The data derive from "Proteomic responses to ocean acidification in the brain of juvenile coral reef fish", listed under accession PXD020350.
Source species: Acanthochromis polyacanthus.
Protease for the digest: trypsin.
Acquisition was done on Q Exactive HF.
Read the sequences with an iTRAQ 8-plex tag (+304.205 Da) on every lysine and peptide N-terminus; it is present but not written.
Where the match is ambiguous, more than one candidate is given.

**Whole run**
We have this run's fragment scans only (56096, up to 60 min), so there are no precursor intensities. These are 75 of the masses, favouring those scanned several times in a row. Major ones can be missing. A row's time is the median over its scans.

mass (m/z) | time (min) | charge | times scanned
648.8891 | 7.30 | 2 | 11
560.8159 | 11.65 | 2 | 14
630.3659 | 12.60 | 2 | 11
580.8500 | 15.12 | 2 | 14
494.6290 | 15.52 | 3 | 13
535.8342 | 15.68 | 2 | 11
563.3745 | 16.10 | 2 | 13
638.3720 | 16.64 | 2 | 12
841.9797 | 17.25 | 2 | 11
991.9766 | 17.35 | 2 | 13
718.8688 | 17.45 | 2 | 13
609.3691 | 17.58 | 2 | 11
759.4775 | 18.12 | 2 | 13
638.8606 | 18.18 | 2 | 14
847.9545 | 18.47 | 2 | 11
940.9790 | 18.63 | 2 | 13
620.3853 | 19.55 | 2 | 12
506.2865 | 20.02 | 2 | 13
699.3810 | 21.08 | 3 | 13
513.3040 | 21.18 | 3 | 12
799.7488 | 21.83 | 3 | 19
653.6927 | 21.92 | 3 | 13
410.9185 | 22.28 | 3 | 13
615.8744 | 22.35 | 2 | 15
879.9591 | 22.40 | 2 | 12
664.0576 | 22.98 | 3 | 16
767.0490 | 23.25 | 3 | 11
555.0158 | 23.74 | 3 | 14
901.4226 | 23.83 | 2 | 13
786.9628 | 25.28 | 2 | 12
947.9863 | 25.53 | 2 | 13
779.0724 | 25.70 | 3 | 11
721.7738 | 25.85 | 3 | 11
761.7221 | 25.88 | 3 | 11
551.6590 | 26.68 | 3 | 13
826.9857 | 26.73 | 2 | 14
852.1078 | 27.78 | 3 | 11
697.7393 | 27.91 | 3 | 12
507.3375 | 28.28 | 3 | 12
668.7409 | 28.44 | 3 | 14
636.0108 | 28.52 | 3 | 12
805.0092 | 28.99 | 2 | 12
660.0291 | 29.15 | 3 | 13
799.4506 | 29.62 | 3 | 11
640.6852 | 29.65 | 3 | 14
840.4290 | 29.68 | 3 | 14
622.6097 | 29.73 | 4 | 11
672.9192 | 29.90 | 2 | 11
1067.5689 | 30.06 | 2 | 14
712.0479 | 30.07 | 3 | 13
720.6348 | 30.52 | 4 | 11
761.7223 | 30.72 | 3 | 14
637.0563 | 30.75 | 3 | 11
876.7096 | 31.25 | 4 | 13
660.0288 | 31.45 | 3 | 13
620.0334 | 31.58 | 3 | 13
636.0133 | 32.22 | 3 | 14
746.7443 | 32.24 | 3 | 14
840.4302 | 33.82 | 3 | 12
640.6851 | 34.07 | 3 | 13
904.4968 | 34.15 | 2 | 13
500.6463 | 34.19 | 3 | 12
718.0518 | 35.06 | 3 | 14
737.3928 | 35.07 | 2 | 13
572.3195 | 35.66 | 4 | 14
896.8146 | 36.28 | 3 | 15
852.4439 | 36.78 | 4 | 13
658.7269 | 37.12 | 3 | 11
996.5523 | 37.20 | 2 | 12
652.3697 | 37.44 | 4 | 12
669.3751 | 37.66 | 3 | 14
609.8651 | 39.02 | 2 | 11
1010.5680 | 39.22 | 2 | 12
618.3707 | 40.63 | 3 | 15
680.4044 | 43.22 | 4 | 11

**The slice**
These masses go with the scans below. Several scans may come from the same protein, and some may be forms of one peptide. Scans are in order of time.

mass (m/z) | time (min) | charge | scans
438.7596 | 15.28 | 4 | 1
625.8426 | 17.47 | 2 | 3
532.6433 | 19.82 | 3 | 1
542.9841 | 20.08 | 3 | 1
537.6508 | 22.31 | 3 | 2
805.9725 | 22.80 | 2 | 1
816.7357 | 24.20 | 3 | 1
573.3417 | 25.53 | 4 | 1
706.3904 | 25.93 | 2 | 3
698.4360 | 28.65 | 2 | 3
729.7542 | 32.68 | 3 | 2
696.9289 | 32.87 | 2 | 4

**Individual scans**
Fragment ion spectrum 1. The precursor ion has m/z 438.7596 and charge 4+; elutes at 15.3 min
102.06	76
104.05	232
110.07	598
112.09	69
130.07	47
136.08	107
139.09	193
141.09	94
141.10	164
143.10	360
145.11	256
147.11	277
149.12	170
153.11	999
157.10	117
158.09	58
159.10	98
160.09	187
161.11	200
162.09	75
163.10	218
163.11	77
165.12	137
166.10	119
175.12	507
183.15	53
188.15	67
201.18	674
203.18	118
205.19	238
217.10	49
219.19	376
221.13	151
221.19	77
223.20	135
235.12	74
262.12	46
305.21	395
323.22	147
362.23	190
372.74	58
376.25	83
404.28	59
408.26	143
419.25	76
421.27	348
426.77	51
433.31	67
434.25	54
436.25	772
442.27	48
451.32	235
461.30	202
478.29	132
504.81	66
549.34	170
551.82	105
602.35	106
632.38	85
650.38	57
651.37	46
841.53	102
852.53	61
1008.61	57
Top hit: MLTFNPHKR
Probability correct: 0.99
Protein: Mitogen-activated protein kinase (A0A3Q1EXQ8)
Fragment annotation:
104.05,Imm-M
110.07,Imm-H
112.09,Imm-R-NH3
158.09,y1-NH3
175.12,y1
305.21,tag ion
372.74,y3²⁺
408.26,a1
421.27,y4²⁺
436.25,b1
478.29,y5²⁺
549.34,b2
551.82,y6²⁺
602.35,y7²⁺
632.38,b3-H2O
650.38,b3
841.53,y4

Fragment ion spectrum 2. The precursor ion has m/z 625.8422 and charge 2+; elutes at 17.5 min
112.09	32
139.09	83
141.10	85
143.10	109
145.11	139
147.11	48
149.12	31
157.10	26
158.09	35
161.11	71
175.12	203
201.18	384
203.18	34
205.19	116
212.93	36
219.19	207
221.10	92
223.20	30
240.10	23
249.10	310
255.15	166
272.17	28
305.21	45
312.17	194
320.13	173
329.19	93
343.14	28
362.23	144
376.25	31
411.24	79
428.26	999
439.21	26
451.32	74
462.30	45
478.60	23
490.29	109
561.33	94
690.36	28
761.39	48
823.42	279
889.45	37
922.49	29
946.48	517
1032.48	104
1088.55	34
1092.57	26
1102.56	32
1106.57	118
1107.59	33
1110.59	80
Top hit: GQAFDVGPR
Probability correct: 0.99
Protein: Mitogen-activated protein kinase (A0A3Q1EXQ8)
Fragment annotation:
112.09,Imm-R-NH3
157.10,VG internal
158.09,y1-NH3
175.12,y1
255.15,y2-NH3
272.17,y2
305.21,tag ion
312.17,y3-NH3
329.19,y3
362.23,b1
411.24,y4-NH3
428.26,y4
462.30,a2
490.29,b2
561.33,b3
690.36,y6
761.39,y7
823.42,b5
889.45,y8
922.49,b6

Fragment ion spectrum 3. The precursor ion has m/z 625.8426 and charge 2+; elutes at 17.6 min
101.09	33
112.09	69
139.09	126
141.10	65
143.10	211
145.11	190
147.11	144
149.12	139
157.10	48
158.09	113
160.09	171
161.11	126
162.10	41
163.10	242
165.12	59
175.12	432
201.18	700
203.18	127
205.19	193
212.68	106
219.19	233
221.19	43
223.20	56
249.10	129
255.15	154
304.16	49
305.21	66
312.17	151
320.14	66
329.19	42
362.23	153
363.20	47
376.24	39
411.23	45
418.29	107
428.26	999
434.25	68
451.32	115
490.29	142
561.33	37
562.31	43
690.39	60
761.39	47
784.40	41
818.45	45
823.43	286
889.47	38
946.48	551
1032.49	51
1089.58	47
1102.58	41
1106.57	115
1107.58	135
Same precursor as scan 2 and at about the same time. Recurring here: that scan's b1, b2, b3, b5, y1, y3, y4 and y7.
Top hit: GQAFDVGPR
Probability correct: 0.99
Protein: Mitogen-activated protein kinase (A0A3Q1EXQ8)
Fragment annotation:
112.09,Imm-R-NH3
158.09,y1-NH3
175.12,y1
255.15,y2-NH3
305.21,tag ion
312.17,y3-NH3
329.19,y3
362.23,b1
411.23,y4-NH3
428.26,y4
490.29,b2
561.33,b3
690.39,b4-H2O
761.39,y7
823.43,b5

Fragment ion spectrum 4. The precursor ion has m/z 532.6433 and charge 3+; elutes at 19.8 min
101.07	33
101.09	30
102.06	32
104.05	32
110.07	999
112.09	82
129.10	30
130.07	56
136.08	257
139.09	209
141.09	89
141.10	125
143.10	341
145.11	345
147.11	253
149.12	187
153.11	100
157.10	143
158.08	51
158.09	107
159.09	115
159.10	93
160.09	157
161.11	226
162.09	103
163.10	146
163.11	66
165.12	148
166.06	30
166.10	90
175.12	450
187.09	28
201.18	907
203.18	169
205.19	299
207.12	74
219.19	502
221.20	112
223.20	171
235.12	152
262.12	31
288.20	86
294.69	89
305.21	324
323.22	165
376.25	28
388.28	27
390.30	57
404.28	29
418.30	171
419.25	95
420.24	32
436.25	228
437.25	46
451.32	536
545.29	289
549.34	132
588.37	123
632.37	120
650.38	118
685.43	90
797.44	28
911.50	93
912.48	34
Compared with scan 1, the neutral mass is about 156.10 Da lighter. Shared peaks include that scan's b1, b2 and b3. Shifted by that mass, divided by the ion's charge: scan 1's y3²⁺ to 294.69 (y2²⁺ here), y4 to 685.43 (y3 here).
Top hit: MLTFNPHK
Probability correct: 0.99
Protein: Mitogen-activated protein kinase (A0A3Q1EXQ8)
Fragment annotation:
104.05,Imm-M
110.07,Imm-H
294.69,y2²⁺
305.21,tag ion
436.25,b1
451.32,y1
549.34,b2
588.37,y2
632.37,b3-H2O
650.38,b3
685.43,y3
797.44,b4
911.50,b5

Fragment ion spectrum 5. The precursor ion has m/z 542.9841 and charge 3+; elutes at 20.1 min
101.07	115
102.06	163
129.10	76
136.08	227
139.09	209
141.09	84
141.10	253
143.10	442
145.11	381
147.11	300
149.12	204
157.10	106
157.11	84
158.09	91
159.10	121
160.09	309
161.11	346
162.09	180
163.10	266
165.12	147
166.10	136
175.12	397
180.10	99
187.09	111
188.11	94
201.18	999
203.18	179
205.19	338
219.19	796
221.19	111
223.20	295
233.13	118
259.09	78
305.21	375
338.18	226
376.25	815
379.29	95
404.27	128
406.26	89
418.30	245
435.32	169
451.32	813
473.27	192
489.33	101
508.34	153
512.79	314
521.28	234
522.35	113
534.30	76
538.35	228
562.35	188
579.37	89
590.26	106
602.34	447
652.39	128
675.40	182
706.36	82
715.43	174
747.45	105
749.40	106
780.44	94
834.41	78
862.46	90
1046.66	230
Top hit: APEIM[Oxidation]LNSK
Probability correct: 0.99
Protein: Mitogen-activated protein kinase (A0A3Q1EXQ8)
Fragment annotation:
102.06,Imm-E
305.21,tag ion
376.25,b1
451.32,y1
538.35,y2
602.34,b3
652.39,y3
715.43,b4
862.46,b5

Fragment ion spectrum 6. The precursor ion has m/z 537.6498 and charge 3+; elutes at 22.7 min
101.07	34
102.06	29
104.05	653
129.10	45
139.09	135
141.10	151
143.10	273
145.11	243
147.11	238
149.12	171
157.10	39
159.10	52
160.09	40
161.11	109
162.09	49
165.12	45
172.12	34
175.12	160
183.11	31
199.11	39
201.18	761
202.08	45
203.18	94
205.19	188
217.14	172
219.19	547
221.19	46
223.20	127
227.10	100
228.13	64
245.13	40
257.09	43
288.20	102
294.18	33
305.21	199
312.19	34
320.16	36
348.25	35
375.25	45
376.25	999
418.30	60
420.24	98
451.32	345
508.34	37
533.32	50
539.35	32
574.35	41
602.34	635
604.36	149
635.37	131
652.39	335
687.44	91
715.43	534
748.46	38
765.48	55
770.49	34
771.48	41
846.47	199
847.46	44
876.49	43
Compared with scan 5, the neutral mass is about 16.00 Da lighter. The peaks in common include scan 5's b1, b3, b4, y1 and y3. Moved by the same mass: scan 5's b5 to 846.47.
Top hit: APEIMLNSK
Probability correct: 0.99
Protein: Mitogen-activated protein kinase (A0A3Q1EXQ8)
Fragment annotation:
102.06,Imm-E
104.05,Imm-M
199.11,PE-CO internal
202.08,NS internal
217.14,IM-CO internal
227.10,PE internal
228.13,LN internal
245.13,IM internal
348.25,a1
376.25,b1
451.32,y1
574.35,a3
602.34,b3
635.37,y3-NH3
652.39,y3
715.43,b4
765.48,y4
846.47,b5

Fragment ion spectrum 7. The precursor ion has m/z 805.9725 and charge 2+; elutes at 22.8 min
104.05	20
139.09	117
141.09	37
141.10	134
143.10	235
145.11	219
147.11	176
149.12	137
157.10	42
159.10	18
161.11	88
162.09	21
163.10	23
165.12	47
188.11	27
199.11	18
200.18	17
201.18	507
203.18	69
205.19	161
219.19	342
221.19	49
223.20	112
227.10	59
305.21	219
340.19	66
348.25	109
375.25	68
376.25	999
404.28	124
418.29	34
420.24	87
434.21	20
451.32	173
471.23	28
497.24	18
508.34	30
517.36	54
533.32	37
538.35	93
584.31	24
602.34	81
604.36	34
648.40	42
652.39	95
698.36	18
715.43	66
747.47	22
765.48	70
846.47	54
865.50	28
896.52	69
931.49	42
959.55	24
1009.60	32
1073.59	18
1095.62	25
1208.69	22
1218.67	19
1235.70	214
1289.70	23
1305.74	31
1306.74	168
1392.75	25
The same neutral mass as scan 6, at another charge and at about the same time. The peaks in common include that scan's b1, b3, b4, b5, y1, y3 and y4.
Top hit: APEIMLNSK
Probability correct: 0.99
Protein: Mitogen-activated protein kinase (A0A3Q1EXQ8)
Fragment annotation:
104.05,Imm-M
305.21,tag ion
340.19,PEI internal
348.25,a1
376.25,b1
451.32,y1
471.23,PEIM internal
538.35,y2
584.31,PEIML internal
602.34,b3
652.39,y3
698.36,PEIMLN internal
715.43,b4
747.47,y4-H2O
765.48,y4
846.47,b5
896.52,y5
959.55,b6
1009.60,y6
1073.59,b7
1218.67,y8-NH3
1235.70,y8
Another precursor seems to contribute: VIMVGSGGVGK (2+), giving y2 508.34, b2 517.36, b3 648.40, y7 865.50, y9 1095.62, y10 1208.69

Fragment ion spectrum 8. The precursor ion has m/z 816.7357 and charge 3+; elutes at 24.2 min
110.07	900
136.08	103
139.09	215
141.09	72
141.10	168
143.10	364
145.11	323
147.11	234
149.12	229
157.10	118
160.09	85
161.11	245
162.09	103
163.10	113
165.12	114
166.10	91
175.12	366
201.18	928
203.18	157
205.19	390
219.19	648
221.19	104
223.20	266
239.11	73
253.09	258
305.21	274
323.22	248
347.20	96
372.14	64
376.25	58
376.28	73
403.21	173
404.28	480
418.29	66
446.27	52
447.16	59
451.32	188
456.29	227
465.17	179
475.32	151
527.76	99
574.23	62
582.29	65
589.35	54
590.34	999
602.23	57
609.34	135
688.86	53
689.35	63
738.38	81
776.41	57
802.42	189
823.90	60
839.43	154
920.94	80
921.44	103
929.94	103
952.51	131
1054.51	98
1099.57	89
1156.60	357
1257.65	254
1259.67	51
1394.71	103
Top hit: VADPDHDHTGFLTEYVATR
Probability correct: 0.90
Protein: Mitogen-activated protein kinase (A0A3Q1EXQ8)
Fragment annotation:
110.07,Imm-H
136.08,Imm-Y
175.12,y1
239.11,HT internal
253.09,DH internal
305.21,tag ion
347.20,y3
376.28,a1
404.28,b1
446.27,y4
465.17,DPDH internal
475.32,b2
527.76,b7²⁺
590.34,b3
609.34,y5
688.86,y12-H2O²⁺
689.35,y12-NH3²⁺
738.38,y6
802.42,b5
823.90,y14²⁺
839.43,y7
920.94,y16-H2O²⁺
921.44,y16-NH3²⁺
929.94,y16²⁺
952.51,y8
1054.51,b7
1099.57,y9
1156.60,y10
1257.65,y11
1394.71,y12

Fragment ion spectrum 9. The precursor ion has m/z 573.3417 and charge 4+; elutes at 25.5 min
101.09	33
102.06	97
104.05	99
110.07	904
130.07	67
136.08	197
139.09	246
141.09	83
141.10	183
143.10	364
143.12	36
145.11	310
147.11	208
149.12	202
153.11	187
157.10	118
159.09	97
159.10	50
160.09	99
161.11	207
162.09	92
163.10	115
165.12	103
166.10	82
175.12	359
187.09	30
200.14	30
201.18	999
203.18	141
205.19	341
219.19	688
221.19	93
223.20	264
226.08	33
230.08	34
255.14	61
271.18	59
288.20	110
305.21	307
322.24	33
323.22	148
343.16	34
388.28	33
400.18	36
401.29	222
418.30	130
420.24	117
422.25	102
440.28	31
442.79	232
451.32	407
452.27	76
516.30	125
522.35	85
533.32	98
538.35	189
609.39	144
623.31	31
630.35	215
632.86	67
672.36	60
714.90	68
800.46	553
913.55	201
Top hit: FKHENIIGINDIIR
Probability correct: 0.99
Protein: Mitogen-activated protein kinase (A0A3Q1EXQ8)
Fragment annotation:
102.06,Imm-E
110.07,Imm-H
175.12,y1
271.18,y2-NH3
288.20,y2
305.21,tag ion
343.16,IND internal
400.18,GIND internal
401.29,y3
422.25,b5³⁺
442.79,b2²⁺
452.27,b1
630.35,y5
632.86,b5²⁺
800.46,y7
913.55,y8

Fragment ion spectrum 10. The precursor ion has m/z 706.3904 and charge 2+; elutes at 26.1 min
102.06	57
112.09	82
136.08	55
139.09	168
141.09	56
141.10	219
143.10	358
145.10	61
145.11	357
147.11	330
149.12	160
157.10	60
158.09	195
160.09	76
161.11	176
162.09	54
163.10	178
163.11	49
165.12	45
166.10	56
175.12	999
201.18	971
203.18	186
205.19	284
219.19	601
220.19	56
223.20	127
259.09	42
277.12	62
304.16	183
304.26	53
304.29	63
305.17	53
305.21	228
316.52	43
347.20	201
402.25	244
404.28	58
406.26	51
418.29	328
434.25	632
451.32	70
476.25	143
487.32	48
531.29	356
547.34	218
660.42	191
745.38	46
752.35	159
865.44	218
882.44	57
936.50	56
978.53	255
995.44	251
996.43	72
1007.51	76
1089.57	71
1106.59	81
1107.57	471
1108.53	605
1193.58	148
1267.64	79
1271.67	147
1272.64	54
Top hit: ELIFEETAR
Probability correct: 0.99
Protein: Mitogen-activated protein kinase (A0A3Q1EXQ8)
Fragment annotation:
102.06,Imm-E
112.09,Imm-R-NH3
158.09,y1-NH3
175.12,y1
305.21,tag ion
347.20,y3
406.26,a1
434.25,b1
476.25,y4
547.34,b2
660.42,b3
752.35,y6
865.44,y7
978.53,y8

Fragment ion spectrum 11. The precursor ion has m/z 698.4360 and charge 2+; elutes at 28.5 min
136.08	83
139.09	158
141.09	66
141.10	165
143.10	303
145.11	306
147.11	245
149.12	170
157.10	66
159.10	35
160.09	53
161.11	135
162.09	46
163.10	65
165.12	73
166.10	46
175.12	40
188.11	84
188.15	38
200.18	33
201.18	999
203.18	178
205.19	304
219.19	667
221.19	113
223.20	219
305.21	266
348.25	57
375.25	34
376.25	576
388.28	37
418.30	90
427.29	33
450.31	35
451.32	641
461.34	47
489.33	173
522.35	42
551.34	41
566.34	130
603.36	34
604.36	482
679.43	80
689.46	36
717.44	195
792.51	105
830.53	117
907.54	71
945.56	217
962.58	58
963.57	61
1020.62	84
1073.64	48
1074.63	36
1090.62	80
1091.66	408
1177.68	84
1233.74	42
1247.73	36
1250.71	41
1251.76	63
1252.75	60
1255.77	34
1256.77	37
Top hit: ALDLLDK
Probability correct: 0.98
Protein: Mitogen-activated protein kinase (A0A3Q1EXQ8)
Fragment annotation:
305.21,tag ion
348.25,a1
376.25,b1
451.32,y1
461.34,a2
489.33,b2
566.34,y2
604.36,b3
679.43,y3
717.44,b4
792.51,y4
830.53,b5
907.54,y5
945.56,b6
1020.62,y6

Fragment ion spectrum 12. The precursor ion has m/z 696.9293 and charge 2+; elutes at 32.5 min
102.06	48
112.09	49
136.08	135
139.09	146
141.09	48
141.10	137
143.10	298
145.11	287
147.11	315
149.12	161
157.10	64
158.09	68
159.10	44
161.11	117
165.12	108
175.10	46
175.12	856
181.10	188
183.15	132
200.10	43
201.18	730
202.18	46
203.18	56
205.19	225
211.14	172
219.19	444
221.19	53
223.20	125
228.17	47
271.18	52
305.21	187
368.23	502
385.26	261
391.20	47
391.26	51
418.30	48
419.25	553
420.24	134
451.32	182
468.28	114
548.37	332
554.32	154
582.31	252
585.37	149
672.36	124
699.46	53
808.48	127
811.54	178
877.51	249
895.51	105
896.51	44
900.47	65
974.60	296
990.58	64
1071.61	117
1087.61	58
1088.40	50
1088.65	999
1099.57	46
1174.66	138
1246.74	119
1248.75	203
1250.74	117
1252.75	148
Top hit: NYLLSLPLR
Probability correct: 0.99
Protein: Mitogen-activated protein kinase (A0A3Q1EXQ8)
Fragment annotation:
112.09,Imm-R-NH3
136.08,Imm-Y
158.09,y1-NH3
175.12,y1
183.15,LP-CO internal
211.14,LP internal
271.18,y2-NH3
305.21,tag ion
368.23,y3-NH3
385.26,y3
391.26,a1
419.25,b1
554.32,a2
582.31,b2
585.37,y5
808.48,b4
811.54,y7
877.51,b5-H2O
895.51,b5
974.60,y8
990.58,b6-H2O

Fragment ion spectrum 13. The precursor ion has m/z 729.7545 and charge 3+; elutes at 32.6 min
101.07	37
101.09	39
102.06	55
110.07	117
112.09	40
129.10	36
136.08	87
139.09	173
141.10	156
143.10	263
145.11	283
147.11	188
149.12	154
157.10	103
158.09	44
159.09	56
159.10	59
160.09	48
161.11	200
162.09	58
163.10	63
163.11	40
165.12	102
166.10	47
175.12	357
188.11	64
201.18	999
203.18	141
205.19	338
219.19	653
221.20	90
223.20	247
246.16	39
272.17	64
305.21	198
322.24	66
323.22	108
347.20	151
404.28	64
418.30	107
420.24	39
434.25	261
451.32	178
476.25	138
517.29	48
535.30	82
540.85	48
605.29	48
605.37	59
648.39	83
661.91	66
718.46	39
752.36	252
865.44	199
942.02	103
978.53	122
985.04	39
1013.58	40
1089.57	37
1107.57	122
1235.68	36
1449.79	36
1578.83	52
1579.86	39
Relative to scan 10, this peptide measures about 775.48 Da heavier. Shared peaks include scan 10's b1, y1, y3, y4, y6, y7 and y8.
Top hit: ETLKELIFEETAR
Probability correct: 0.99
Protein: Mitogen-activated protein kinase (A0A3Q1EXQ8)
Fragment annotation:
102.06,Imm-E
112.09,Imm-R-NH3
158.09,y1-NH3
175.12,y1
246.16,y2
305.21,tag ion
347.20,y3
434.25,b1
476.25,y4
517.29,b2-H2O
535.30,b2
540.85,b4²⁺
605.29,y5
605.37,b5²⁺
648.39,b3
661.91,b6²⁺
718.46,b7²⁺
752.36,y6
865.44,y7
978.53,y8
1089.57,y9-H2O
1107.57,y9

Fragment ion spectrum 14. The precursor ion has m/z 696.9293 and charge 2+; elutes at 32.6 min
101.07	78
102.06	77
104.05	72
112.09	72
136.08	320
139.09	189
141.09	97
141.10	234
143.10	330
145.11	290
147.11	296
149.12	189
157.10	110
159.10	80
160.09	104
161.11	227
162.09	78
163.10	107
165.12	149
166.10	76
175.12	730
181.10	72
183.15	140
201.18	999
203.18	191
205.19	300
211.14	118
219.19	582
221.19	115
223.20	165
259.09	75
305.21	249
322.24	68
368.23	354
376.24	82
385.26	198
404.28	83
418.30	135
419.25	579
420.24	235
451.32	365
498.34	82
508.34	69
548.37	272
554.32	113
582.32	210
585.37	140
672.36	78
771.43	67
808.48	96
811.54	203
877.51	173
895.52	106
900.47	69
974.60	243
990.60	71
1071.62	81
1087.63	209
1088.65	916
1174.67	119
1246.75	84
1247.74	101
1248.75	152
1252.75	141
The same precursor as scan 12 and at about the same time. Shared peaks include that scan's b2, b4, b5, y1, y3, y5, y7 and y8.
Top hit: NYLLSLPLR
Probability correct: 0.99
Protein: Mitogen-activated protein kinase (A0A3Q1EXQ8)
Fragment annotation:
112.09,Imm-R-NH3
136.08,Imm-Y
175.12,y1
305.21,tag ion
368.23,y3-NH3
385.26,y3
419.25,b1
498.34,y4
554.32,a2
582.32,b2
585.37,y5
808.48,b4
811.54,y7
877.51,b5-H2O
895.52,b5
974.60,y8
990.60,b6-H2O

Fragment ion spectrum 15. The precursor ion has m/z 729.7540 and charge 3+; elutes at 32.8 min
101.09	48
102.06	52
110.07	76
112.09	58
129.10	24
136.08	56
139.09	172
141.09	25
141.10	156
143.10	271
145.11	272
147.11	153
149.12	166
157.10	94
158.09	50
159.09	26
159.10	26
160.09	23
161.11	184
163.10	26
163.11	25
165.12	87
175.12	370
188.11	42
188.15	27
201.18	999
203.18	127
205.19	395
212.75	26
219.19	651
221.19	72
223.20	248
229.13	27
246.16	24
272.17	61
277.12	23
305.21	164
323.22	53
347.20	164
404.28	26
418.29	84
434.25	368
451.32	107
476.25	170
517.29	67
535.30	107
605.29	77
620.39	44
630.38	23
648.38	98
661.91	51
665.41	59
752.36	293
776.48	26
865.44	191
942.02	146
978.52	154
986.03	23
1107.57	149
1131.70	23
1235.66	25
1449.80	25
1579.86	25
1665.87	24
Same precursor as scan 13 and at about the same time. The peaks in common include that scan's y2, y3, y4, y5, y6, y7, y8 and y9.
Top hit: ETLKELIFEETAR
Probability correct: 0.99
Protein: Mitogen-activated protein kinase (A0A3Q1EXQ8)
Fragment annotation:
102.06,Imm-E
112.09,Imm-R-NH3
158.09,y1-NH3
175.12,y1
229.13,y2-NH3
246.16,y2
305.21,tag ion
347.20,y3
434.25,b1
476.25,y4
517.29,b2-H2O
535.30,b2
605.29,y5
620.39,a3
630.38,b3-H2O
648.38,b3
661.91,b6²⁺
752.36,y6
776.48,TLKE internal
865.44,y7
978.52,y8
1107.57,y9

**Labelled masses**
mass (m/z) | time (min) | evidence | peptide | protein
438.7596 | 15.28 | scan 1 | MLTFNPHKR | Mitogen-activated protein kinase (A0A3Q1EXQ8)
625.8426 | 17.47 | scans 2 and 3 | GQAFDVGPR | Mitogen-activated protein kinase (A0A3Q1EXQ8)
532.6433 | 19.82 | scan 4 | MLTFNPHK | Mitogen-activated protein kinase (A0A3Q1EXQ8)
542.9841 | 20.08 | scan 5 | APEIM[Oxidation]LNSK | Mitogen-activated protein kinase (A0A3Q1EXQ8)
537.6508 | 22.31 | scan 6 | APEIMLNSK | Mitogen-activated protein kinase (A0A3Q1EXQ8)
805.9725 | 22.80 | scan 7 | APEIMLNSK | Mitogen-activated protein kinase (A0A3Q1EXQ8)
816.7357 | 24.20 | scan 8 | VADPDHDHTGFLTEYVATR | Mitogen-activated protein kinase (A0A3Q1EXQ8)
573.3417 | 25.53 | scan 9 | FKHENIIGINDIIR | Mitogen-activated protein kinase (A0A3Q1EXQ8)
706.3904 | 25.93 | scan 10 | ELIFEETAR | Mitogen-activated protein kinase (A0A3Q1EXQ8)
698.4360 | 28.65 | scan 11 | ALDLLDK | Mitogen-activated protein kinase (A0A3Q1EXQ8)
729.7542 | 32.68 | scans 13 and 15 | ETLKELIFEETAR | Mitogen-activated protein kinase (A0A3Q1EXQ8)
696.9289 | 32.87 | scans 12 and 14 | NYLLSLPLR | Mitogen-activated protein kinase (A0A3Q1EXQ8)

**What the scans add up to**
- Scans 1, 2, 3, 4, 5, 6, 7, 8, 9, 10, 11, 12, 13, 14 and 15: 10 peptides of Mitogen-activated protein kinase (A0A3Q1EXQ8). These scans cover residues 25-33, 87-100, 182-200, 204-212, 271-279, 295-310 and 350-362 of its 369 residues.